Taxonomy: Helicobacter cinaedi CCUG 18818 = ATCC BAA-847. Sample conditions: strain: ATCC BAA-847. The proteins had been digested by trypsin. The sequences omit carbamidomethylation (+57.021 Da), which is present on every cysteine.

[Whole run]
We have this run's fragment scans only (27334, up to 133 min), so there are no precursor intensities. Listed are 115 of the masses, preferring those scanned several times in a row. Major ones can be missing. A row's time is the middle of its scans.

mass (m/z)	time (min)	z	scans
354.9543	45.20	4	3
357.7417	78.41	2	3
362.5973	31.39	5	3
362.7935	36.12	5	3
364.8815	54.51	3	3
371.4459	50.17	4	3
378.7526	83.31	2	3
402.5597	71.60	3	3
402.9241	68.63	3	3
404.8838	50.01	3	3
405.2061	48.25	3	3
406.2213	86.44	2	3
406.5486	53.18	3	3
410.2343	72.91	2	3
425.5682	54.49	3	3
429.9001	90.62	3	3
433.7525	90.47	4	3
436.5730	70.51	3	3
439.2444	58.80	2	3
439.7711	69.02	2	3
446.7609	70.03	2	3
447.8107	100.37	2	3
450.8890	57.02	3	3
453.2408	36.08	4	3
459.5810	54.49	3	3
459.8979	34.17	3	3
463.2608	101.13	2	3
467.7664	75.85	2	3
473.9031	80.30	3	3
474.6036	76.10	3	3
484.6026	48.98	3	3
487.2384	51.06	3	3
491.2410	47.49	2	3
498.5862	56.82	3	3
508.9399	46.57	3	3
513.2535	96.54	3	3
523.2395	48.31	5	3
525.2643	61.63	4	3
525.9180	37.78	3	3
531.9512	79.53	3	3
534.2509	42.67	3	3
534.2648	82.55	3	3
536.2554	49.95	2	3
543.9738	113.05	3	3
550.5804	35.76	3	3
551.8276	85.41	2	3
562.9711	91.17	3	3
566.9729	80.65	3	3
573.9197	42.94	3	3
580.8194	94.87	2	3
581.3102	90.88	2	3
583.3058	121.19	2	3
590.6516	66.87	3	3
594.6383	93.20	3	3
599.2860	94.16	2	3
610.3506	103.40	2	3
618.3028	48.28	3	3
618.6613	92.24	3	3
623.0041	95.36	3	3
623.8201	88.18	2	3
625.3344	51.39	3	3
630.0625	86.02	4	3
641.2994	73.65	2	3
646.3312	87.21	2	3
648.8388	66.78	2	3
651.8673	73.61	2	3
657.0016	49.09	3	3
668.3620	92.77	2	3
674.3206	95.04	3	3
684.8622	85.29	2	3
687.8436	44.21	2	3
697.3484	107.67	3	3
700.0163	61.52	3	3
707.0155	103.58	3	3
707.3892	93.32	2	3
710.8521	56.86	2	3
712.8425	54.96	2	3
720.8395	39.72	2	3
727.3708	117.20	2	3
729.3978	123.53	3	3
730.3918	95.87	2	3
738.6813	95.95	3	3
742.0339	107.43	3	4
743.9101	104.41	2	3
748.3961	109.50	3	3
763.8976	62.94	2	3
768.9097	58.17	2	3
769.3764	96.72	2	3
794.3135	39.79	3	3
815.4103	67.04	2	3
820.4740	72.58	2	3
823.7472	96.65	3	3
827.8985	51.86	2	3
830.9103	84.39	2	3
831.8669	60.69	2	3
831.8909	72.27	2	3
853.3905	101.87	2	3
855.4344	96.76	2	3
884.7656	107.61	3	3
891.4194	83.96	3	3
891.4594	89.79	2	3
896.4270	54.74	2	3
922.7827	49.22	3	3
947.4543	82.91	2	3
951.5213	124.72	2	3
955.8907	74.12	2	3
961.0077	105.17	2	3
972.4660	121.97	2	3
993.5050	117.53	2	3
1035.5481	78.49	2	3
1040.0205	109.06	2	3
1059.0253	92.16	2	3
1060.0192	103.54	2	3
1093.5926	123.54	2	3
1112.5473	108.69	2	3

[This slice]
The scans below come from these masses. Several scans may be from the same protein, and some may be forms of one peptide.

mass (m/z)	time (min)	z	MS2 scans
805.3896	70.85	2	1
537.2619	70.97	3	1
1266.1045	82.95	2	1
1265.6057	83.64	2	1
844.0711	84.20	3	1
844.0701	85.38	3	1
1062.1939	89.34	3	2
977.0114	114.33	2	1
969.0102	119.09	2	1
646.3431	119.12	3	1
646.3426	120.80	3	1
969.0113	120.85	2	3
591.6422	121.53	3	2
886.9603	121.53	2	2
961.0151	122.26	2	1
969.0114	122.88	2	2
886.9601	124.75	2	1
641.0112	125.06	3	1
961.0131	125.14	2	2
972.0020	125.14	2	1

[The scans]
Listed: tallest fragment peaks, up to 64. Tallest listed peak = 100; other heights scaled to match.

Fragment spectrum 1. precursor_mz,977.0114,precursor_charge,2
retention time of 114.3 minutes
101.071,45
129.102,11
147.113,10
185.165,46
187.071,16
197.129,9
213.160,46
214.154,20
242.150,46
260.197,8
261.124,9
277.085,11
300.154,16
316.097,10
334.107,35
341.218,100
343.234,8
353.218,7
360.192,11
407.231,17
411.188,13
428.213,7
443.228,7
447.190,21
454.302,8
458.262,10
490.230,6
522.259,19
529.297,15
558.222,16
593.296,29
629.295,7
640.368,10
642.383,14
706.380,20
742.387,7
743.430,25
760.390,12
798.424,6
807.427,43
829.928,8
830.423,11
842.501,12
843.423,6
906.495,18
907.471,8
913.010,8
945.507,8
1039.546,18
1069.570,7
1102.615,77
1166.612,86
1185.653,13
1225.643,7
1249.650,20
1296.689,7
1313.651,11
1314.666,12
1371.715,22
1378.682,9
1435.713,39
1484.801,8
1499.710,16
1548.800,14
Fragment annotation: y(1) +K = 147.113, y(2) +L = 260.197, y(3) +M(+15.99) = 407.231, y(4) +D = 522.259, y(5) +A = 593.296, y(6) +L = 706.380, y(7) +T = 807.427, y(8) +V = 906.495, y(10) +PY = 1166.612, y(11) +M(+15.99) = 1313.651, y(13) +GE = 1499.710, b(2) +VL = 213.160, b(3) +Q = 341.218, b(4) +L = 454.302, b(6) +GE = 640.368, y(1)-H2O = 129.102, y(3)-CH4SO = 343.234, y(4)-CH4SO = 458.262, y(5)-CH4SO = 529.297, y(6)-CH4SO = 642.383, y(7)-CH4SO = 743.430, y(8)-CH4SO = 842.501, y(10)-CH4SO = 1102.615, y(11)-CH4SO = 1249.650, y(13)-CH4SO = 1435.713, y(14)-CH4SO = 1548.800, a(2) = 185.165, int GE = 187.071, int LQ-CO = 214.154, int LQ = 242.150, int PY = 261.124, int EM(+15.99) = 277.085, int LGE = 300.154, int GEM(+15.99)-H2O = 316.097, int GEM(+15.99) = 334.107, int PYV = 360.192, int QLGE = 428.213, int LGEM(+15.99) = 447.190, imm Q = 101.071, y(11) isotope = 1314.666
Possible identities:
1) VLQLGEM(+15.99)PYVTLADM(+15.99)LK (almost certain)
From: Ferritin-like protein (napA, A0AAI8MLH8)

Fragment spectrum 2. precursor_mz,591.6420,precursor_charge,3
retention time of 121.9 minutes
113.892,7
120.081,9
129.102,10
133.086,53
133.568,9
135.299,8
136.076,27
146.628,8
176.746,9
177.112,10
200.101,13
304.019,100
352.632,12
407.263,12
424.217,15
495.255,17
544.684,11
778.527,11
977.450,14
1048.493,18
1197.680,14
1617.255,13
Fragment annotation: y(3) +FLK = 407.263, y(7) = 977.450, y(8) +A = 1048.493, y(1)-H2O = 129.102, b(4)-H2O = 424.217, b(5)-H2O = 495.255, imm F = 120.081, imm Y = 136.076
Possible identities:
1) EIAQAVLADYEYFLK (about even)
From: Ferritin-like protein (napA, A0AAI8MLH8), if the peptide is right

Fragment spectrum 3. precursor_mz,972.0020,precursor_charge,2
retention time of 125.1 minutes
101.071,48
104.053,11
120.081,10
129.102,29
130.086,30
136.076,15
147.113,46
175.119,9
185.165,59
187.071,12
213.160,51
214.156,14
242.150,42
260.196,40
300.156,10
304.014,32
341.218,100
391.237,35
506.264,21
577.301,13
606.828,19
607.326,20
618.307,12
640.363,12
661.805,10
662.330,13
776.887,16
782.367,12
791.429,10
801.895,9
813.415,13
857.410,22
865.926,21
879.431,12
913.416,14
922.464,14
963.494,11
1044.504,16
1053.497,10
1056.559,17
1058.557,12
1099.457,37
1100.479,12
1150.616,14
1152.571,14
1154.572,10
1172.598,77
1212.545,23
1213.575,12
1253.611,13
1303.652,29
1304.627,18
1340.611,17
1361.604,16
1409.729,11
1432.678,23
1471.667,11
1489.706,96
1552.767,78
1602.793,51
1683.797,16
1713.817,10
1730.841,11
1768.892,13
Fragment annotation: nothing assigned
Possible identities: no reliable match

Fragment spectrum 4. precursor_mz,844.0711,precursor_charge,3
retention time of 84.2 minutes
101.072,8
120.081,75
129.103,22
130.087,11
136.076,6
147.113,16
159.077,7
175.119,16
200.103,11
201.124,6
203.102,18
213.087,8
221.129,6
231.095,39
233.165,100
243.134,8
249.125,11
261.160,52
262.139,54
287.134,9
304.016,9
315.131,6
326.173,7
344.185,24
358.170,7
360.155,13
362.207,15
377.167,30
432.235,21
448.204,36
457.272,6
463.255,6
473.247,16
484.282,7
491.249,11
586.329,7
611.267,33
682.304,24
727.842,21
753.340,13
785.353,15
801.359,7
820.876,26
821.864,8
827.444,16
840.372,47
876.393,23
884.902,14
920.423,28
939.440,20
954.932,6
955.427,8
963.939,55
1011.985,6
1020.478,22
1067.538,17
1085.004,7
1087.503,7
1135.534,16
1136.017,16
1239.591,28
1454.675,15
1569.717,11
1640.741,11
Fragment annotation: y(1) +K = 147.113, y(2) +D = 262.139, y(3) +D = 377.167, y(4) +A = 448.204, y(5) +Y = 611.267, y(6) +A = 682.304, y(7) +A = 753.340, y(8) +S = 840.372, y(9) +V = 939.440, y(10) +K = 1067.538, y(12) +GD = 1239.591, y(14) +SQ = 1454.675, y(14)(2+) = 727.842, y(15)(2+) +D = 785.353, y(16) +A = 1640.741, y(16)(2+) = 820.876, y(17)(2+) +Q = 884.902, y(18)(2+) +A = 920.423, y(19)(2+) +S = 963.939, y(20)(2+) +L = 1020.478, y(21)(2+) +E = 1085.004, y(22)(2+) +T = 1135.534, b(2) +LF = 261.160, b(3) +T = 362.207, b(4) +E = 491.249, y(1)-H2O = 129.103, y(1)-NH3 = 130.087, y(17)-NH3(2+) = 876.393, y(19)-H2O(2+) = 954.932, y(19)-NH3(2+) = 955.427, b(5)-H2O = 586.329, a(2) = 233.165, a(4) = 463.255, int SA = 159.077, int AQ = 200.103, int LS = 201.124, int TE-CO = 203.102, int TE-H2O = 213.087, int FT-CO = 221.129, int TE = 231.095, int EL = 243.134, int FT = 249.125, int SAQ = 287.134, int QAD = 315.131, int SAQA = 358.170, imm Q = 101.072, imm F = 120.081, imm Y = 136.076
Possible identities:
1) LFTELSAQADSQGDKVSAAYADDK (almost certain)
From: Ferritin-like protein (napA, A0AAI8MLH8)

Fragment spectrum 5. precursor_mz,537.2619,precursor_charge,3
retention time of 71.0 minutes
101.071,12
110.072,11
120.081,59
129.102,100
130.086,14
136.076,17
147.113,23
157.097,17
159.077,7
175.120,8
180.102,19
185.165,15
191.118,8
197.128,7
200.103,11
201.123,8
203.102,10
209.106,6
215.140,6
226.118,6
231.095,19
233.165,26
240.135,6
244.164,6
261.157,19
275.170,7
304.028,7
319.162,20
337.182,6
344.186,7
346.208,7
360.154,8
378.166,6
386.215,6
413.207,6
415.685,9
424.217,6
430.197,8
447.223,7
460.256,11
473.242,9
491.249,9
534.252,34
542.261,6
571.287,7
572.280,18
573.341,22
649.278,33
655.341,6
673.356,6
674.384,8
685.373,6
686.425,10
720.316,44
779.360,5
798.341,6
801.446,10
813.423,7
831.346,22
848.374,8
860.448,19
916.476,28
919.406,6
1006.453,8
Against scan 4, the neutral mass is about 920.43 Da lighter. The peaks in common include scan 4's b(2), b(4) and y(1). Shifted by that mass: scan 4's y(12) to 319.162 (y(3) here), y(14) to 534.252 (y(5) here), y(16) to 720.316 (y(7) here).
Fragment annotation: y(1) +K = 147.113, y(3) +GD = 319.162, y(4) +Q = 447.223, y(5) +S = 534.252, y(6) +D = 649.278, y(7) +A = 720.316, y(8) +Q = 848.374, y(9) +A = 919.406, y(10) +S = 1006.453, b(2) +LF = 261.157, b(4) +TE = 491.249, y(1)-H2O = 129.102, y(1)-NH3 = 130.086, y(4)-NH3 = 430.197, y(8)-NH3 = 831.346, y(8)-H2O(2+) = 415.685, b(4)-H2O = 473.242, b(6)-H2O = 673.356, a(2) = 233.165, int SA = 159.077, int AQ = 200.103, int LS = 201.123, int FTE-H2O = 360.154, int FTE = 378.166, imm Q = 101.071, imm F = 120.081
Possible identities:
1) LFTELSAQADSQGDK (almost certain)
From: Ferritin-like protein (napA, A0AAI8MLH8)

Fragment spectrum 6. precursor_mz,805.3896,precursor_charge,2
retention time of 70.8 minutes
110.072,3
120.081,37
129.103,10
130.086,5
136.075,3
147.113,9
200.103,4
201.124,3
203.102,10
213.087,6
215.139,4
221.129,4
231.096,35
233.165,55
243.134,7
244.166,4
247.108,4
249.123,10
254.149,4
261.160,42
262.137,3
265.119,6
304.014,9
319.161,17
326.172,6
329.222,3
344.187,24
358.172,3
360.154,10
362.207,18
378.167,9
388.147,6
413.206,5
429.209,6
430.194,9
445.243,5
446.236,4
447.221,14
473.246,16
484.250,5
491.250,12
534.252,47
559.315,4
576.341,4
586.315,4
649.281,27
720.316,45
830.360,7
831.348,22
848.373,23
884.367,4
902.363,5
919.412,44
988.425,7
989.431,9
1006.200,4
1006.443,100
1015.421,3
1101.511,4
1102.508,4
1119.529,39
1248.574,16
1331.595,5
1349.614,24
The same neutral mass as scan 5, at another charge and at about the same time. The peaks in common include scan 5's y(3), y(4), y(5), y(6), y(7), y(8), y(9) and y(10).
Fragment annotation: y(1) +K = 147.113, y(2) +D = 262.137, y(3) +G = 319.161, y(4) +Q = 447.221, y(5) +S = 534.252, y(6) +D = 649.281, y(7) +A = 720.316, y(8) +Q = 848.373, y(9) +A = 919.412, y(10) +S = 1006.443, y(11) +L = 1119.529, y(12) +E = 1248.574, y(13) +T = 1349.614, b(2) +LF = 261.160, b(3) +T = 362.207, b(4) +E = 491.250, y(1)-H2O = 129.103, y(1)-NH3 = 130.086, y(4)-H2O = 429.209, y(4)-NH3 = 430.194, y(8)-H2O = 830.360, y(8)-NH3 = 831.348, y(10)-H2O = 988.425, y(11)-H2O = 1101.511, y(11)-NH3 = 1102.508, a(2) = 233.165, int AQ = 200.103, int LS = 201.124, int TE-CO = 203.102, int TE-H2O = 213.087, int EL-CO = 215.139, int FT-CO = 221.129, int TE = 231.096, int EL = 243.134, int FT = 249.123, int SAQA = 358.172, int FTE-H2O = 360.154, int FTE = 378.167, int DSQG = 388.147, imm F = 120.081
Possible identities:
1) LFTELSAQADSQGDK (almost certain)
From: Ferritin-like protein (napA, A0AAI8MLH8)

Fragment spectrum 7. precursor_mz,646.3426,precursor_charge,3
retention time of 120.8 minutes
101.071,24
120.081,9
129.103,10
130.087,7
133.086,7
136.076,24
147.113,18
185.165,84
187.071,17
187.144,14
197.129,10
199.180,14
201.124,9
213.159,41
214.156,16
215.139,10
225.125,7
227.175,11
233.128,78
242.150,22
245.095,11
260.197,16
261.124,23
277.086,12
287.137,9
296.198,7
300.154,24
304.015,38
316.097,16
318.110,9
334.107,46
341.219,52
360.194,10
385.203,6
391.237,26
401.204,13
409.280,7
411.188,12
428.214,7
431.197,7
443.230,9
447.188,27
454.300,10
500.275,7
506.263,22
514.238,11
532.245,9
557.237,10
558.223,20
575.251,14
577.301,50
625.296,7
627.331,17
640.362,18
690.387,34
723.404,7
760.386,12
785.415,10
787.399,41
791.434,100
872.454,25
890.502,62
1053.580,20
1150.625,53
Relative to scan 1, this peptide measures about 16.00 Da lighter. Recurring here: that scan's b(2), b(3), b(4), b(6), y(1) and y(2). Shifted by that mass: that scan's y(3) to 391.237, y(4) to 506.263, y(5) to 577.301, y(6) to 690.387, y(7) to 791.434.
Fragment annotation: y(1) +K = 147.113, y(2) +L = 260.197, y(3) +M = 391.237, y(4) +D = 506.263, y(5) +A = 577.301, y(6) +L = 690.387, y(7) +T = 791.434, y(8) +V = 890.502, y(10) +PY = 1150.625, b(2) +VL = 213.159, b(3) +Q = 341.219, b(4) +L = 454.300, b(6) +GE = 640.362, b(7) +M(+15.99) = 787.399, y(1)-H2O = 129.103, y(1)-NH3 = 130.087, b(7)-CH4SO = 723.404, a(2) = 185.165, int GE = 187.071, int TL-CO = 187.144, int TL-H2O = 197.129, int VT = 201.124, int LQ-CO = 214.156, int TL = 215.139, int PY-CO = 233.128, int LQ = 242.150, int M(+15.99)P = 245.095, int PY = 261.124, int EM(+15.99) = 277.086, int LGE = 300.154, int GEM(+15.99)-H2O = 316.097, int ADM = 318.110, int GEM(+15.99) = 334.107, int PYV = 360.194, int TLAD = 401.204, int QLGE = 428.214, int LADM = 431.197, int LGEM(+15.99) = 447.188, imm Q = 101.071, imm Y = 136.076
Possible identities:
1) VLQLGEM(+15.99)PYVTLADMLK (almost certain)
From: Ferritin-like protein (napA, A0AAI8MLH8)

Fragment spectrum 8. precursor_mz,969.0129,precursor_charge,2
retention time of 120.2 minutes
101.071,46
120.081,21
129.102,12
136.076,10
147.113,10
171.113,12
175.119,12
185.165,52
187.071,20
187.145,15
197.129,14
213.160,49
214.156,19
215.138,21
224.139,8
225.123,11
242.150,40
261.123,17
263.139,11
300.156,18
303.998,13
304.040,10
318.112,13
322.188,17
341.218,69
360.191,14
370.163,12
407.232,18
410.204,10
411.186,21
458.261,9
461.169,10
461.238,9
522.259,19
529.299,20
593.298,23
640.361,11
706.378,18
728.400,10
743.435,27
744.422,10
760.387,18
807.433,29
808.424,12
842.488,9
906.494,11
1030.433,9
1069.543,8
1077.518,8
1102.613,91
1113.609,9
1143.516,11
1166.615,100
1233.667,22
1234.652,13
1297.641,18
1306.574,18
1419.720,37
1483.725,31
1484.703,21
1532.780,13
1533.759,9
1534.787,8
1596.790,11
The same neutral mass as scan 7, in a different charge state. A modification may sit on another residue here, which would move the fragments between the two sites. Shared peaks include scan 7's b(2), b(3), b(6) and y(1).
Fragment annotation: y(1) +K = 147.113, y(3) +M(+15.99)L = 407.232, y(4) +D = 522.259, y(5) +A = 593.298, y(6) +L = 706.378, y(7) +T = 807.433, y(8) +V = 906.494, y(9) +Y = 1069.543, y(10) +P = 1166.615, y(11) +M = 1297.641, y(13) +GE = 1483.725, y(14) +L = 1596.790, b(2) +VL = 213.160, b(3) +Q = 341.218, b(6) +LGE = 640.361, y(1)-H2O = 129.102, y(4)-CH4SO = 458.261, y(5)-CH4SO = 529.299, y(10)-CH4SO = 1102.613, y(13)-CH4SO = 1419.720, a(2) = 185.165, int LGE = 300.156, int GEM = 318.112, int PYV = 360.191, int PYVT = 461.238, imm Q = 101.071, imm Y = 136.076
Possible identities:
1) VLQLGEMPYVTLADM(+15.99)LK (almost certain)
From: Ferritin-like protein (napA, A0AAI8MLH8)

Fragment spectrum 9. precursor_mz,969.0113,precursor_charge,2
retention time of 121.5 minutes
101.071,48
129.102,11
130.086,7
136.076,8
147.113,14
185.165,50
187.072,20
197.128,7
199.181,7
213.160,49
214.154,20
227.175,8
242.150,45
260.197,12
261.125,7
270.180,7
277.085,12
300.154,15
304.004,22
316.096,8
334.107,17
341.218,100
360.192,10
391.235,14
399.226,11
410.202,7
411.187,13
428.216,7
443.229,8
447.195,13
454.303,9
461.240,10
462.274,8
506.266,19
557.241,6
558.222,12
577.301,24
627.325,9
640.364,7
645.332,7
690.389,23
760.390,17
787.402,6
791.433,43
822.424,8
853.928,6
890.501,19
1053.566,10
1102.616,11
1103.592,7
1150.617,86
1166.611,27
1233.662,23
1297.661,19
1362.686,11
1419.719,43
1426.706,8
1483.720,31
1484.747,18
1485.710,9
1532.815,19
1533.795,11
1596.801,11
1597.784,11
Same neutral mass as scan 7, at another charge. Shared peaks include scan 7's y(2), y(3), y(4), y(5), y(6), y(7), y(8) and y(10).
Fragment annotation: y(1) +K = 147.113, y(2) +L = 260.197, y(3) +M = 391.235, y(4) +D = 506.266, y(5) +A = 577.301, y(6) +L = 690.389, y(7) +T = 791.433, y(8) +V = 890.501, y(9) +Y = 1053.566, y(10) +P = 1150.617, y(11) +M(+15.99) = 1297.661, y(12) +E = 1426.706, y(13) +G = 1483.720, y(14) +L = 1596.801, b(2) +VL = 213.160, b(3) +Q = 341.218, b(4) +L = 454.303, b(6) +GE = 640.364, b(7) +M(+15.99) = 787.402, y(1)-H2O = 129.102, y(1)-NH3 = 130.086, y(11)-CH4SO = 1233.662, y(13)-CH4SO = 1419.719, y(15)-H2O(2+) = 853.928, a(2) = 185.165, int GE = 187.072, int LQ-CO = 214.154, int LQ = 242.150, int PY = 261.125, int EM(+15.99) = 277.085, int LGE = 300.154, int GEM(+15.99)-H2O = 316.096, int GEM(+15.99) = 334.107, int PYV = 360.192, int QLGE = 428.216, int PYVT = 461.240, imm Q = 101.071, imm Y = 136.076
Possible identities:
1) VLQLGEM(+15.99)PYVTLADMLK (almost certain)
From: Ferritin-like protein (napA, A0AAI8MLH8)

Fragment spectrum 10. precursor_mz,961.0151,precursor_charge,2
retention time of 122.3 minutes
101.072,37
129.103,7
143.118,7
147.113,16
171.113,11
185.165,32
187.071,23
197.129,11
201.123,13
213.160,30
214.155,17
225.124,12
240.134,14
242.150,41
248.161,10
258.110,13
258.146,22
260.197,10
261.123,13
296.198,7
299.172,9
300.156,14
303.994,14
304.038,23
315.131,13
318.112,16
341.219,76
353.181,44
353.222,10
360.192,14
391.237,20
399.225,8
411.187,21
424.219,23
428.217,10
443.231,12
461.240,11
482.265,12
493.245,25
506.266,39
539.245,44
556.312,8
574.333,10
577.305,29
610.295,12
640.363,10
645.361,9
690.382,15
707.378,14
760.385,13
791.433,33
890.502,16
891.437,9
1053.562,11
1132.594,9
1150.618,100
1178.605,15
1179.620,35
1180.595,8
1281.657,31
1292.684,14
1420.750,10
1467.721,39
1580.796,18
Relative to scan 7, the neutral mass is about 15.99 Da lighter. Shared peaks include scan 7's y(2), y(3), y(4), y(5), y(6), y(7), y(8) and y(10).
Fragment annotation: y(1) +K = 147.113, y(2) +L = 260.197, y(3) +M = 391.237, y(4) +D = 506.266, y(5) +A = 577.305, y(6) +L = 690.382, y(7) +T = 791.433, y(8) +V = 890.502, y(9) +Y = 1053.562, y(10) +P = 1150.618, y(11) +M = 1281.657, y(13) +GE = 1467.721, y(14) +L = 1580.796, b(2) +VL = 213.160, b(3) +Q = 341.219, b(6) +LGE = 640.363, y(1)-H2O = 129.103, a(2) = 185.165, int LG-CO = 143.118, int LG = 171.113, int GE = 187.071, int VT = 201.123, int LQ-CO = 214.155, int LQ = 242.150, int PY = 261.123, int QLG = 299.172, int LGE = 300.156, int GEM = 318.112, int PYV = 360.192, int QLGE = 428.217, int PYVT = 461.240, int PYVTLA = 645.361, imm Q = 101.072
Possible identities:
1) VLQLGEMPYVTLADMLK (almost certain)
From: Ferritin-like protein (napA, A0AAI8MLH8)

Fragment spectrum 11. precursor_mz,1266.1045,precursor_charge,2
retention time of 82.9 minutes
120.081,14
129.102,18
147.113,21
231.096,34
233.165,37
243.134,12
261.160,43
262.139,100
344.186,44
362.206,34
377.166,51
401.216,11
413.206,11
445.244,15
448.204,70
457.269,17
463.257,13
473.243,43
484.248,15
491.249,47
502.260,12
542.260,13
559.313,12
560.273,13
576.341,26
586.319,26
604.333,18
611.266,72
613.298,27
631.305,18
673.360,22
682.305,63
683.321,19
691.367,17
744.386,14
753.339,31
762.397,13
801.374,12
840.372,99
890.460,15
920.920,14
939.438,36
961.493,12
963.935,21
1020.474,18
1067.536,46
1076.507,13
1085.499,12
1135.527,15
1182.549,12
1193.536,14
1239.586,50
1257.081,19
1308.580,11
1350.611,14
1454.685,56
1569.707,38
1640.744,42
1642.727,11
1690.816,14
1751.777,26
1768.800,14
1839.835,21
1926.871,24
Fragment annotation: y(1) +K = 147.113, y(2) +D = 262.139, y(3) +D = 377.166, y(4) +A = 448.204, y(5) +Y = 611.266, y(6) +A = 682.305, y(7) +A = 753.339, y(8) +S = 840.372, y(9) +V = 939.438, y(10) +K = 1067.536, y(11) +D = 1182.549, y(12) +G = 1239.586, y(14) +SQ = 1454.685, y(15) +D = 1569.707, y(16) +A = 1640.744, y(17) +Q = 1768.800, y(18) +A = 1839.835, y(19) +S = 1926.871, y(19)(2+) = 963.935, y(20)(2+) +L = 1020.474, y(22)(2+) +TE = 1135.527, b(2) +LF = 261.160, b(3) +T = 362.206, b(4) +E = 491.249, b(5) +L = 604.333, b(6) +S = 691.367, b(7) +A = 762.397, b(8) +Q = 890.460, b(9) +A = 961.493, b(16) = 1690.816, y(1)-H2O = 129.102, y(13)-NH3 = 1350.611, y(17)-NH3 = 1751.777, b(4)-H2O = 473.243, b(5)-H2O = 586.319, b(6)-H2O = 673.360, b(7)-H2O = 744.386, a(2) = 233.165, a(4) = 463.257, a(5) = 576.341, p-NH3(2+) = 1257.081, int TE = 231.096, int EL = 243.134, imm F = 120.081
Possible identities:
1) LFTELSAQADSQGDKVSAAYADDK with an M+1 precursor (almost certain)
From: Ferritin-like protein (napA, A0AAI8MLH8)

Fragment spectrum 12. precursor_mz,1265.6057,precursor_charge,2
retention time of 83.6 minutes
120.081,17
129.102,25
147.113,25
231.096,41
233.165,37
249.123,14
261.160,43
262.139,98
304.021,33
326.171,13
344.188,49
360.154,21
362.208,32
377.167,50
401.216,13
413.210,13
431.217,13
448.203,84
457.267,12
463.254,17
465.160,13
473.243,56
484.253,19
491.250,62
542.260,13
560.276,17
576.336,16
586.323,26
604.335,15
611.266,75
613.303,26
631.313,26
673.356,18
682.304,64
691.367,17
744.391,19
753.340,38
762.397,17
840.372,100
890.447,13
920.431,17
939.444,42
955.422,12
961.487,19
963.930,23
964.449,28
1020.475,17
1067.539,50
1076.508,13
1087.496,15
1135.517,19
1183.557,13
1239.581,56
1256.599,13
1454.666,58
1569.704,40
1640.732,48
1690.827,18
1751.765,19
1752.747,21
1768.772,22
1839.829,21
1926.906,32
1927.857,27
Same neutral mass as scan 4, at another charge. Recurring here: that scan's y(10), y(12), y(14), y(16), y(18)(2+), y(19)(2+), y(20)(2+) and y(22)(2+).
Fragment annotation: y(1) +K = 147.113, y(2) +D = 262.139, y(3) +D = 377.167, y(4) +A = 448.203, y(5) +Y = 611.266, y(6) +A = 682.304, y(7) +A = 753.340, y(8) +S = 840.372, y(9) +V = 939.444, y(10) +K = 1067.539, y(12) +GD = 1239.581, y(14) +SQ = 1454.666, y(15) +D = 1569.704, y(16) +A = 1640.732, y(17) +Q = 1768.772, y(18) +A = 1839.829, y(18)(2+) = 920.431, y(19)(2+) +S = 963.930, y(20)(2+) +L = 1020.475, y(22)(2+) +TE = 1135.517, b(2) +LF = 261.160, b(3) +T = 362.208, b(4) +E = 491.250, b(5) +L = 604.335, b(6) +S = 691.367, b(7) +A = 762.397, b(8) +Q = 890.447, b(9) +A = 961.487, b(10) +D = 1076.508, b(16) = 1690.827, y(1)-H2O = 129.102, y(17)-NH3 = 1751.765, y(19)-NH3(2+) = 955.422, b(4)-H2O = 473.243, b(5)-H2O = 586.323, b(6)-H2O = 673.356, b(7)-H2O = 744.391, b(23)-H2O(2+) = 1183.557, a(2) = 233.165, a(4) = 463.254, a(5) = 576.336, p-H2O(2+) = 1256.599, int TE = 231.096, int FT = 249.123, int YADD = 465.160, imm F = 120.081
Possible identities:
1) LFTELSAQADSQGDKVSAAYADDK (almost certain)
From: Ferritin-like protein (napA, A0AAI8MLH8)

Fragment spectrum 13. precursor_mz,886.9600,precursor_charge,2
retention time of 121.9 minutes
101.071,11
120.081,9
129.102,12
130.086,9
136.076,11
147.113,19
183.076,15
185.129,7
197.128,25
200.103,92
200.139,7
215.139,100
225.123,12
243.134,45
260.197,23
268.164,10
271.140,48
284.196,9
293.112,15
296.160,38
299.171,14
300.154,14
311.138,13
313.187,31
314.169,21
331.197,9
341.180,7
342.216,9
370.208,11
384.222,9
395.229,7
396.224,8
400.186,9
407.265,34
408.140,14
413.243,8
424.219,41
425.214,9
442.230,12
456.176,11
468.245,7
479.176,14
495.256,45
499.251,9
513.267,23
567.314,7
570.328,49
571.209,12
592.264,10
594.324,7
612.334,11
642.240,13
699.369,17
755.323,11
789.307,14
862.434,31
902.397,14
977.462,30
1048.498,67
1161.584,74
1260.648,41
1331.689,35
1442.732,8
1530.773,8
Fragment annotation: y(1) +K = 147.113, y(2) +L = 260.197, y(3) +F = 407.265, y(4) +Y = 570.328, y(5) +E = 699.369, y(6) +Y = 862.434, y(7) +D = 977.462, y(8) +A = 1048.498, y(9) +L = 1161.584, y(10) +V = 1260.648, y(11) +A = 1331.689, y(13) +AQ = 1530.773, b(2) +EI = 243.134, b(3) +A = 314.169, b(4) +Q = 442.230, b(5) +A = 513.267, b(6) +V = 612.334, y(1)-H2O = 129.102, y(1)-NH3 = 130.086, y(12)-NH3 = 1442.732, b(2)-H2O = 225.123, b(3)-H2O = 296.160, b(4)-H2O = 424.219, b(5)-H2O = 495.256, b(6)-H2O = 594.324, a(2) = 215.139, int IA = 185.129, int AQ = 200.103, int AQA = 271.140, int AVL = 284.196, int YE = 293.112, int QAV = 299.171, int LAD = 300.154, int YF = 311.138, int IAQ = 313.187, int AQAV = 370.208, int IAQA = 384.222, int DYE = 408.140, int YEY = 456.176, int ADYE = 479.176, imm Q = 101.071, imm F = 120.081, imm Y = 136.076
Possible identities:
1) EIAQAVLADYEYFLK (almost certain)
From: Ferritin-like protein (napA, A0AAI8MLH8)

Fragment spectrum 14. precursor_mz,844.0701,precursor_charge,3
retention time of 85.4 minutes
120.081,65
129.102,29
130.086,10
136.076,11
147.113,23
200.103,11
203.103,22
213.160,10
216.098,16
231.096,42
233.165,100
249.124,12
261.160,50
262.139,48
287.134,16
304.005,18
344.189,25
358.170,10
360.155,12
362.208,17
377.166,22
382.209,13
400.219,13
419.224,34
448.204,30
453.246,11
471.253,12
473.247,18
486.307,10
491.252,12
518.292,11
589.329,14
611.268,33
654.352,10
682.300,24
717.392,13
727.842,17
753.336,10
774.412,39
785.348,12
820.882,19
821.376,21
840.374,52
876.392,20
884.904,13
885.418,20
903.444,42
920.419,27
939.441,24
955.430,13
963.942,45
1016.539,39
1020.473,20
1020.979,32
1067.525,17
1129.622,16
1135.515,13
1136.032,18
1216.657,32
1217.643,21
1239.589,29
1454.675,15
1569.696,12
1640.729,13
The same precursor as scan 4. Recurring here: scan 4's y(15)(2+), y(16), y(16)(2+), y(17)(2+), y(18)(2+), y(19)(2+), y(20)(2+) and y(22)(2+).
Fragment annotation: y(1) +K = 147.113, y(2) +D = 262.139, y(3) +D = 377.166, y(4) +A = 448.204, y(5) +Y = 611.268, y(6) +A = 682.300, y(7) +A = 753.336, y(8) +S = 840.374, y(9) +V = 939.441, y(10) +K = 1067.525, y(12) +GD = 1239.589, y(14) +SQ = 1454.675, y(14)(2+) = 727.842, y(15) +D = 1569.696, y(15)(2+) = 785.348, y(16) +A = 1640.729, y(16)(2+) = 820.882, y(17)(2+) +Q = 884.904, y(18)(2+) +A = 920.419, y(19)(2+) +S = 963.942, y(20)(2+) +L = 1020.473, y(22)(2+) +TE = 1135.515, b(2) +LF = 261.160, b(3) +T = 362.208, b(4) +E = 491.252, y(1)-H2O = 129.102, y(1)-NH3 = 130.086, y(17)-NH3(2+) = 876.392, y(19)-NH3(2+) = 955.430, b(4)-H2O = 473.247, a(2) = 233.165, int AQ = 200.103, int TE-CO = 203.103, int SQ = 216.098, int TE = 231.096, int FT = 249.124, int SAQ = 287.134, int SAQA = 358.170, imm F = 120.081, imm Y = 136.076, y(16)(2+) isotope = 821.376, y(20)(2+) isotope = 1020.979
Possible identities:
1) LFTELSAQADSQGDKVSAAYADDK (almost certain)
From: Ferritin-like protein (napA, A0AAI8MLH8)
Likely also present: ALNTASLIEGGAAVNTGK, charge 2, m/z 843.96; its peaks: b(4) = 400.219, y(4) = 419.224, b(5) = 471.253, y(5) = 518.292, y(6) = 589.329, y(8) = 717.392, y(9) = 774.412, y(11) = 1016.539, y(12) = 1129.622, y(13) = 1216.657

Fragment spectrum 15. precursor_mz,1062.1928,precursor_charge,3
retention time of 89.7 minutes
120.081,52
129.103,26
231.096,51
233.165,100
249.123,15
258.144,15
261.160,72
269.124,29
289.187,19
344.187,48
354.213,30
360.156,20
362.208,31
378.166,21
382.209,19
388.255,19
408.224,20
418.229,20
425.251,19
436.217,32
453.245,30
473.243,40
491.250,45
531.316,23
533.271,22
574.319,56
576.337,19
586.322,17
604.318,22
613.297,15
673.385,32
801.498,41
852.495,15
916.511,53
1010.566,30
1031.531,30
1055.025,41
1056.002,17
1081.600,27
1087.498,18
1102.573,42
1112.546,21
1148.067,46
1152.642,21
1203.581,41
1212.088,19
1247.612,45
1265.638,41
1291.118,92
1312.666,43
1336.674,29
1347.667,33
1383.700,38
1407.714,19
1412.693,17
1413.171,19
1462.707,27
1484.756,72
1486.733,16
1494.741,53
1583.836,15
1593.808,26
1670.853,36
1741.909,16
Against scan 12, this peptide measures about 654.36 Da heavier. Shared peaks include scan 12's b(2), b(3) and b(4). Moved by the same mass: scan 12's y(2) to 916.511 (y(8) here), y(3) to 1031.531 (y(9) here), y(4) to 1102.573 (y(10) here), y(5) to 1265.638 (y(11) here), y(6) to 1336.674 (y(12) here).
Fragment annotation: y(3) +LQK = 388.255, y(5) +GE = 574.319, y(6) +V = 673.385, y(8) +DK = 916.511, y(9) +D = 1031.531, y(10) +A = 1102.573, y(11) +Y = 1265.638, y(12) +A = 1336.674, y(13) +A = 1407.714, y(14) +S = 1494.741, y(15) +V = 1593.808, y(20)(2+) = 1055.025, y(21)(2+) +D = 1112.546, y(22)(2+) +A = 1148.067, y(23)(2+) +Q = 1212.088, y(24)(2+) +A = 1247.612, y(25)(2+) +S = 1291.118, y(26)(2+) +L = 1347.667, y(28)(2+) +TE = 1462.707, b(2) +LF = 261.160, b(3) +T = 362.208, b(4) +E = 491.250, y(1)-H2O = 129.103, y(2)-NH3 = 258.144, y(23)-NH3(2+) = 1203.581, b(4)-H2O = 473.243, b(5)-H2O = 586.322, a(2) = 233.165, int TE = 231.096, int FT = 249.123, int FTE-H2O = 360.156, int FTE = 378.166, imm F = 120.081
Possible identities:
1) LFTELSAQADSQGDKVSAAYADDKVGELQK (almost certain)
From: Ferritin-like protein (napA, A0AAI8MLH8)

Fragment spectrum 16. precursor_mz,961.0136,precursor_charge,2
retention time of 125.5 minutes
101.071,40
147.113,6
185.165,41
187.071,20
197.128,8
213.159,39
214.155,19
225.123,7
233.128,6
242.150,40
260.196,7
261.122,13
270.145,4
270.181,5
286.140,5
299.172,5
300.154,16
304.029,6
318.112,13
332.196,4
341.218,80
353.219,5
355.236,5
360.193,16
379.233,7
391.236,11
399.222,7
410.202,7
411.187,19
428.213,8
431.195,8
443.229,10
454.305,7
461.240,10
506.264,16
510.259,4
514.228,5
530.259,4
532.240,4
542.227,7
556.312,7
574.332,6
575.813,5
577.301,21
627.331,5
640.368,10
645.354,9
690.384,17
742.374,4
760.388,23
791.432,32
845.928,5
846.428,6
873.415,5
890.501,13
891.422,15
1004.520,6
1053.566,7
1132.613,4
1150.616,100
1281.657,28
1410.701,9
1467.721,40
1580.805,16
Same precursor as scan 10, but 3 min later. The peaks in common include that scan's y(6), y(7), y(8), y(9), y(10), y(11), y(13) and y(14).
Fragment annotation: y(1) +K = 147.113, y(2) +L = 260.196, y(3) +M = 391.236, y(4) +D = 506.264, y(5) +A = 577.301, y(6) +L = 690.384, y(7) +T = 791.432, y(8) +V = 890.501, y(9) +Y = 1053.566, y(10) +P = 1150.616, y(10)(2+) = 575.813, y(11) +M = 1281.657, y(12) +E = 1410.701, y(13) +G = 1467.721, y(14) +L = 1580.805, b(2) +VL = 213.159, b(3) +Q = 341.218, b(4) +L = 454.305, b(6) +GE = 640.368, y(10)-H2O = 1132.613, y(15)-H2O(2+) = 845.928, y(15)-NH3(2+) = 846.428, a(2) = 185.165, int GE = 187.071, int LQ-CO = 214.155, int PY-CO = 233.128, int LQ = 242.150, int PY = 261.122, int QLG = 299.172, int LGE = 300.154, int GEM = 318.112, int LQL = 355.236, int PYV = 360.193, int QLGE = 428.213, int LGEM = 431.195, int PYVT = 461.240, imm Q = 101.071
Possible identities:
1) VLQLGEMPYVTLADMLK (almost certain)
From: Ferritin-like protein (napA, A0AAI8MLH8)

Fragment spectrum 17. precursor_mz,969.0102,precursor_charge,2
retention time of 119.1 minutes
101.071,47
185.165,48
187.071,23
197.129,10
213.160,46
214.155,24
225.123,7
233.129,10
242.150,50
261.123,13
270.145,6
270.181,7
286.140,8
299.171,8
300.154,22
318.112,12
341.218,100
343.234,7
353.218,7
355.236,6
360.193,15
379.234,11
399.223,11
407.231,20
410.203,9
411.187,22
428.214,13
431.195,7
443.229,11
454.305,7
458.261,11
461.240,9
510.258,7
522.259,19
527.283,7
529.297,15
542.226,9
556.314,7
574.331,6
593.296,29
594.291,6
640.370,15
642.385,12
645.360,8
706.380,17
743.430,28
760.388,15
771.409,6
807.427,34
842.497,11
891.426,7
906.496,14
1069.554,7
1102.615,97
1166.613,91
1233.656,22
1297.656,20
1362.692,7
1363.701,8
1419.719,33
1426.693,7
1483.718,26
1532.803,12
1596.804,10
The same neutral mass as scan 7, at another charge, but 2 min earlier. A modification may sit on another residue here, which would move the fragments between the two sites. Recurring here: that scan's b(2), b(3), b(4) and b(6).
Fragment annotation: y(3) +M(+15.99)LK = 407.231, y(4) +D = 522.259, y(5) +A = 593.296, y(6) +L = 706.380, y(7) +T = 807.427, y(8) +V = 906.496, y(9) +Y = 1069.554, y(10) +P = 1166.613, y(11) +M = 1297.656, y(12) +E = 1426.693, y(13) +G = 1483.718, y(14) +L = 1596.804, b(2) +VL = 213.160, b(3) +Q = 341.218, b(4) +L = 454.305, b(6) +GE = 640.370, b(7) +M = 771.409, y(3)-CH4SO = 343.234, y(4)-CH4SO = 458.261, y(5)-CH4SO = 529.297, y(6)-CH4SO = 642.385, y(7)-CH4SO = 743.430, y(8)-CH4SO = 842.497, y(10)-CH4SO = 1102.615, y(11)-CH4SO = 1233.656, y(12)-CH4SO = 1362.692, y(13)-CH4SO = 1419.719, y(14)-CH4SO = 1532.803, a(2) = 185.165, int GE = 187.071, int LQ-CO = 214.155, int PY-CO = 233.129, int LQ = 242.150, int PY = 261.123, int QLG = 299.171, int LGE = 300.154, int GEM = 318.112, int LQL = 355.236, int PYV = 360.193, int QLGE = 428.214, int LGEM = 431.195, int PYVT = 461.240, int PYVTLA = 645.360, imm Q = 101.071, y(12)-CH4SO isotope = 1363.701
Possible identities:
1) VLQLGEMPYVTLADM(+15.99)LK (almost certain)
From: Ferritin-like protein (napA, A0AAI8MLH8)

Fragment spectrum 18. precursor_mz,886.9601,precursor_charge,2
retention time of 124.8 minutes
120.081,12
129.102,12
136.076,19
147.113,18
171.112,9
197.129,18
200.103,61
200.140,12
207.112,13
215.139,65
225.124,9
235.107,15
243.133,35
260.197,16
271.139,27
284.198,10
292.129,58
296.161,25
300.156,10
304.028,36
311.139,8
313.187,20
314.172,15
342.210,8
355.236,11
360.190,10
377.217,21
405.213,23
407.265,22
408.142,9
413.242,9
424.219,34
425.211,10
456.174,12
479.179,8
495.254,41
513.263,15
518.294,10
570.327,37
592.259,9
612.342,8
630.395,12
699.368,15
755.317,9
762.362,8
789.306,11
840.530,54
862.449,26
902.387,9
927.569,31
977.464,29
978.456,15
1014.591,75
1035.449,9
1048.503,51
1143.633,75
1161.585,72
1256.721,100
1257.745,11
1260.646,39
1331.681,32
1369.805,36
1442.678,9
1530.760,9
The same precursor as scan 13, but 3 min later. The peaks in common include scan 13's y(5), y(6), y(7), y(8), y(9), y(10), y(11) and y(13).
Fragment annotation: y(1) +K = 147.113, y(2) +L = 260.197, y(3) +F = 407.265, y(4) +Y = 570.327, y(5) +E = 699.368, y(6) +Y = 862.449, y(7) +D = 977.464, y(8) +A = 1048.503, y(9) +L = 1161.585, y(10) +V = 1260.646, y(11) +A = 1331.681, y(13) +AQ = 1530.760, b(2) +EI = 243.133, b(3) +A = 314.172, b(5) +QA = 513.263, b(6) +V = 612.342, y(1)-H2O = 129.102, b(2)-H2O = 225.124, b(3)-H2O = 296.161, b(4)-H2O = 424.219, b(4)-NH3 = 425.211, b(5)-H2O = 495.254, a(2) = 215.139, int AV = 171.112, int AQ = 200.103, int AQA = 271.139, int AVL = 284.198, int LAD = 300.156, int YF = 311.139, int IAQ = 313.187, int AVLA = 355.236, int DYE = 408.142, int YEY = 456.174, int ADYE = 479.179, imm F = 120.081, imm Y = 136.076
Possible identities:
1) EIAQAVLADYEYFLK (almost certain)
From: Ferritin-like protein (napA, A0AAI8MLH8)
Likely also present: AYGLILESSPLAGLLTR, charge 2, m/z 887.51; its peaks: b(2) = 235.107, b(3) = 292.129, b(4) = 405.213, b(5) = 518.294, y(6) = 630.395, y(8) = 840.530, y(10) = 1014.591, y(11) = 1143.633, y(12) = 1256.721, y(13) = 1369.805

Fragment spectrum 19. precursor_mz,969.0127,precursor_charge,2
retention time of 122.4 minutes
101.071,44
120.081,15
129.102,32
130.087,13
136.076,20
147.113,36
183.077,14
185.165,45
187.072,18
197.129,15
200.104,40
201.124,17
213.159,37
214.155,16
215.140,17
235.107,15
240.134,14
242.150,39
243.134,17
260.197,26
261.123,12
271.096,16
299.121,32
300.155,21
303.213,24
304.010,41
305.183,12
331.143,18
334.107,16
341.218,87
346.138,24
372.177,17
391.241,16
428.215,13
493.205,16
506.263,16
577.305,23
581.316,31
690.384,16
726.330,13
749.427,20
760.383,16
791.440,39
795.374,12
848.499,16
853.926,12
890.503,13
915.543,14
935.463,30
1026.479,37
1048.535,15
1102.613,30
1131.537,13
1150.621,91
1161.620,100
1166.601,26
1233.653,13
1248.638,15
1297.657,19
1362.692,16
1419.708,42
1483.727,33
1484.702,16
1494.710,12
The same precursor as scan 8, but 2 min later. A modification may sit on another residue here, which would move the fragments between the two sites. Recurring here: scan 8's b(2), b(3), y(1), y(11) and y(13).
Fragment annotation: y(1) +K = 147.113, y(2) +L = 260.197, y(3) +M = 391.241, y(4) +D = 506.263, y(5) +A = 577.305, y(6) +L = 690.384, y(7) +T = 791.440, y(8) +V = 890.503, y(10) +PY = 1150.621, y(11) +M(+15.99) = 1297.657, y(13) +GE = 1483.727, b(2) +VL = 213.159, b(3) +Q = 341.218, y(1)-H2O = 129.102, y(1)-NH3 = 130.087, y(11)-CH4SO = 1233.653, y(12)-CH4SO = 1362.692, y(15)-H2O(2+) = 853.926, a(2) = 185.165, int LGE = 300.155, int GEM(+15.99) = 334.107, int QLGE = 428.215, imm Q = 101.071, imm Y = 136.076
Possible identities:
1) VLQLGEM(+15.99)PYVTLADMLK (almost certain)
From: Ferritin-like protein (napA, A0AAI8MLH8)

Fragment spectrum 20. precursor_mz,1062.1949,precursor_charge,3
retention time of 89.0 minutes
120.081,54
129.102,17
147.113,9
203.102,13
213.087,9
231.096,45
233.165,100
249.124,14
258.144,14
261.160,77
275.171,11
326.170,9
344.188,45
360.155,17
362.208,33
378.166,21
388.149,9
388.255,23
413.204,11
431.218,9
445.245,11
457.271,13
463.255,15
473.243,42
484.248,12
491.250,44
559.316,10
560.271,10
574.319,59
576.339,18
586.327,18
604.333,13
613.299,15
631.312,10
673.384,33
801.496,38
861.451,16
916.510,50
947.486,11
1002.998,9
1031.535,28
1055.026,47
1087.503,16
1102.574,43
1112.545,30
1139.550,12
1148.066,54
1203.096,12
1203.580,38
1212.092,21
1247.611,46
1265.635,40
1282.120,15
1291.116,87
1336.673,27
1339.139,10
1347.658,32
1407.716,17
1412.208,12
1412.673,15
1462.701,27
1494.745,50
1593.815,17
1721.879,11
The same precursor as scan 15. The peaks in common include that scan's y(20)(2+), y(21)(2+), y(22)(2+), y(23)(2+), y(24)(2+), y(25)(2+), y(26)(2+) and y(28)(2+).
Fragment annotation: y(1) +K = 147.113, y(2) +Q = 275.171, y(3) +L = 388.255, y(5) +GE = 574.319, y(6) +V = 673.384, y(8) +DK = 916.510, y(9) +D = 1031.535, y(10) +A = 1102.574, y(11) +Y = 1265.635, y(12) +A = 1336.673, y(13) +A = 1407.716, y(14) +S = 1494.745, y(15) +V = 1593.815, y(16)(2+) +K = 861.451, y(18)(2+) +GD = 947.486, y(20)(2+) +SQ = 1055.026, y(21)(2+) +D = 1112.545, y(22)(2+) +A = 1148.066, y(23)(2+) +Q = 1212.092, y(24)(2+) +A = 1247.611, y(25)(2+) +S = 1291.116, y(26)(2+) +L = 1347.658, y(28)(2+) +TE = 1462.701, b(2) +LF = 261.160, b(3) +T = 362.208, b(4) +E = 491.250, b(5) +L = 604.333, y(1)-H2O = 129.102, y(2)-NH3 = 258.144, y(19)-NH3(2+) = 1002.998, y(22)-NH3(2+) = 1139.550, y(23)-H2O(2+) = 1203.096, y(23)-NH3(2+) = 1203.580, y(25)-H2O(2+) = 1282.120, y(26)-NH3(2+) = 1339.139, b(4)-H2O = 473.243, b(5)-H2O = 586.327, a(2) = 233.165, a(4) = 463.255, a(5) = 576.339, int TE-CO = 203.102, int TE-H2O = 213.087, int TE = 231.096, int FT = 249.124, int FTE-H2O = 360.155, int FTE = 378.166, int DSQG = 388.149, imm F = 120.081
Possible identities:
1) LFTELSAQADSQGDKVSAAYADDKVGELQK (almost certain)
From: Ferritin-like protein (napA, A0AAI8MLH8)

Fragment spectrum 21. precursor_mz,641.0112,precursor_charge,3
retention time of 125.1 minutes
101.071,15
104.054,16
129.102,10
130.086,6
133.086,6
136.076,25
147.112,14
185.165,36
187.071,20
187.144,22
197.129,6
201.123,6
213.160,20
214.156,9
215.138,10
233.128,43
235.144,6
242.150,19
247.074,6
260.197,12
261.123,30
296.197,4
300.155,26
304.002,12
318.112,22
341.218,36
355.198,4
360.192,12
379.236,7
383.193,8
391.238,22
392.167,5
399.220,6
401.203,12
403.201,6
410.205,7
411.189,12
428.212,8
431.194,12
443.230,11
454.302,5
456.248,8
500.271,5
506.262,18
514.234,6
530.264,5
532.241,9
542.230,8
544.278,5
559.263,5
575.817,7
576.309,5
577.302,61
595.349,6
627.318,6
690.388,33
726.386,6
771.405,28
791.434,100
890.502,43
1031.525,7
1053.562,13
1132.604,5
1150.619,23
Same neutral mass as scan 16, at another charge and at about the same time. Recurring here: that scan's y(4), y(5), y(6), y(7), y(8), y(9), y(10) and y(10)(2+).
Fragment annotation: y(1) +K = 147.112, y(2) +L = 260.197, y(3) +M = 391.238, y(4) +D = 506.262, y(5) +A = 577.302, y(6) +L = 690.388, y(7) +T = 791.434, y(8) +V = 890.502, y(9) +Y = 1053.562, y(10) +P = 1150.619, y(10)(2+) = 575.817, b(2) +VL = 213.160, b(3) +Q = 341.218, b(4) +L = 454.302, b(7) +GEM = 771.405, b(9) +PY = 1031.525, y(1)-H2O = 129.102, y(1)-NH3 = 130.086, y(10)-H2O = 1132.604, a(2) = 185.165, int GE = 187.071, int TL-CO = 187.144, int TL-H2O = 197.129, int VT = 201.123, int LQ-CO = 214.156, int TL = 215.138, int PY-CO = 233.128, int LQ = 242.150, int DM = 247.074, int PY = 261.123, int LGE = 300.155, int GEM = 318.112, int PYV = 360.192, int MPY = 392.167, int TLAD = 401.203, int QLGE = 428.212, int LGEM = 431.194, imm Q = 101.071, imm M = 104.054, imm Y = 136.076
Possible identities:
1) VLQLGEMPYVTLADMLK (almost certain)
From: Ferritin-like protein (napA, A0AAI8MLH8)

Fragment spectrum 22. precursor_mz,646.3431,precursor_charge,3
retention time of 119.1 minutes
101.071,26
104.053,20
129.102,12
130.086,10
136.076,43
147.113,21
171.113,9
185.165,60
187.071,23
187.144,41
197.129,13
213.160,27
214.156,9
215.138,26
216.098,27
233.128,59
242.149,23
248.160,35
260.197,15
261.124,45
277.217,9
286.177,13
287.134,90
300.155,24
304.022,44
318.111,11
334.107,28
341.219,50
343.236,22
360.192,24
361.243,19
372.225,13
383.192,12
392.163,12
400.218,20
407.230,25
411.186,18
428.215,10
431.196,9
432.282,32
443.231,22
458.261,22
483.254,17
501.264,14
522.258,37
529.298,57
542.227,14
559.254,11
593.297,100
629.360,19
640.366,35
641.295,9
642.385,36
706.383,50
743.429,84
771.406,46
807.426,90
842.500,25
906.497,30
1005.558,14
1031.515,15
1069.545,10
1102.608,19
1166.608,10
Same neutral mass as scan 9, in a different charge state, but 2 min earlier. A modification may sit on another residue here, which would move the fragments between the two sites. The peaks in common include scan 9's b(2), b(3), b(6), y(1) and y(2).
Fragment annotation: y(1) +K = 147.113, y(2) +L = 260.197, y(3) +M(+15.99) = 407.230, y(4) +D = 522.258, y(5) +A = 593.297, y(6) +L = 706.383, y(7) +T = 807.426, y(8) +V = 906.497, y(10) +PY = 1166.608, b(2) +VL = 213.160, b(3) +Q = 341.219, b(6) +LGE = 640.366, b(7) +M = 771.406, b(9) +PY = 1031.515, y(1)-H2O = 129.102, y(1)-NH3 = 130.086, y(3)-CH4SO = 343.236, y(4)-CH4SO = 458.261, y(5)-CH4SO = 529.298, y(6)-CH4SO = 642.385, y(7)-CH4SO = 743.429, y(8)-CH4SO = 842.500, y(9)-CH4SO = 1005.558, y(10)-CH4SO = 1102.608, a(2) = 185.165, int TLA = 286.177, int LGE = 300.155, int GEM = 318.111, int ADM(+15.99) = 334.107, int PYV = 360.192, int MPY = 392.163, int QLGE = 428.215, int LGEM = 431.196, imm Q = 101.071, imm M = 104.053, imm Y = 136.076
Possible identities:
1) VLQLGEMPYVTLADM(+15.99)LK (almost certain)
From: Ferritin-like protein (napA, A0AAI8MLH8)

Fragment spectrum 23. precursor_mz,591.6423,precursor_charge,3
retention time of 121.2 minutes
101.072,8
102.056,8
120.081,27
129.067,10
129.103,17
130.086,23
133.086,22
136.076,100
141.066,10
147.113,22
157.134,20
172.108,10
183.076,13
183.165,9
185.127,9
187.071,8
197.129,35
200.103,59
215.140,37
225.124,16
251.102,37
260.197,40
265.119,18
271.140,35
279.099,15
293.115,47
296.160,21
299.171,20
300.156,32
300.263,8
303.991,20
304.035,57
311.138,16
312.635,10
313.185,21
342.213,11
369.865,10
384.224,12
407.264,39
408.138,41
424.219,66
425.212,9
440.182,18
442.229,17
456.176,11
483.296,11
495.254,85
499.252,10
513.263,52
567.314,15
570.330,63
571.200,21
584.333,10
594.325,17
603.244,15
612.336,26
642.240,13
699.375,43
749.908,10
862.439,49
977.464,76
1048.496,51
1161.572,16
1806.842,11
The same neutral mass as scan 13, in a different charge state. Recurring here: scan 13's y(2), y(3), y(4), y(5), y(6), y(7), y(8) and y(9).
Fragment annotation: y(1) +K = 147.113, y(2) +L = 260.197, y(3) +F = 407.264, y(4) +Y = 570.330, y(5) +E = 699.375, y(6) +Y = 862.439, y(7) +D = 977.464, y(8) +A = 1048.496, y(9) +L = 1161.572, b(4) = 442.229, b(5) +A = 513.263, b(6) +V = 612.336, y(1)-H2O = 129.103, y(1)-NH3 = 130.086, b(2)-H2O = 225.124, b(3)-H2O = 296.160, b(4)-H2O = 424.219, b(5)-H2O = 495.254, b(6)-H2O = 594.325, a(1) = 102.056, a(2) = 215.140, int IA-CO = 157.134, int AQ-CO = 172.108, int IA = 185.127, int AD = 187.071, int AQ = 200.103, int DY-CO = 251.102, int YE-CO = 265.119, int AQA = 271.140, int DY = 279.099, int YE = 293.115, int QAV = 299.171, int LAD = 300.156, int YF = 311.138, int IAQ = 313.185, int IAQA = 384.224, int DYE = 408.138, int EYF = 440.182, int YEY = 456.176, int DYEY = 571.200, int YEYF = 603.244, imm Q = 101.072, imm F = 120.081, imm Y = 136.076
Possible identities:
1) EIAQAVLADYEYFLK (almost certain)
From: Ferritin-like protein (napA, A0AAI8MLH8)

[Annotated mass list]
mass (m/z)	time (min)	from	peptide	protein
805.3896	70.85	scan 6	LFTELSAQADSQGDK	napA
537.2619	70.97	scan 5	LFTELSAQADSQGDK	napA
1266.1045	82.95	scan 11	LFTELSAQADSQGDKVSAAYADDK with an M+1 precursor	napA
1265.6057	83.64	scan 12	LFTELSAQADSQGDKVSAAYADDK	napA
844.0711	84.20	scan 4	LFTELSAQADSQGDKVSAAYADDK	napA
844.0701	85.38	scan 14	LFTELSAQADSQGDKVSAAYADDK	napA
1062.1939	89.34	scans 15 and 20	LFTELSAQADSQGDKVSAAYADDKVGELQK	napA
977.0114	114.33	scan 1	VLQLGEM(+15.99)PYVTLADM(+15.99)LK	napA
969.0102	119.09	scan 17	VLQLGEMPYVTLADM(+15.99)LK	napA
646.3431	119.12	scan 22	VLQLGEMPYVTLADM(+15.99)LK	napA
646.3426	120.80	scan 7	VLQLGEM(+15.99)PYVTLADMLK	napA
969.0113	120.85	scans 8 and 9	VLQLGEM(+15.99)PYVTLADMLK	napA
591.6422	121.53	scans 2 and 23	EIAQAVLADYEYFLK	napA
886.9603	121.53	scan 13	EIAQAVLADYEYFLK	napA
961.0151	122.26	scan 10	VLQLGEMPYVTLADMLK	napA
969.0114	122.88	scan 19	VLQLGEM(+15.99)PYVTLADMLK	napA
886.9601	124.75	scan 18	EIAQAVLADYEYFLK	napA
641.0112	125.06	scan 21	VLQLGEMPYVTLADMLK	napA
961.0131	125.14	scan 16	VLQLGEMPYVTLADMLK	napA
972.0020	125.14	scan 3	unassigned	-

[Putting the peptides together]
- Scans 1, 4, 5, 6, 7, 8, 9, 10, 11, 12, 13, 14, 15, 16, 17, 18, 19, 20, 21, 22 and 23: 5 peptides of Ferritin-like protein (napA, A0AAI8MLH8). These scans cover residues 59-75 and 91-135 of its 145 residues. Scan 2 may belong here too.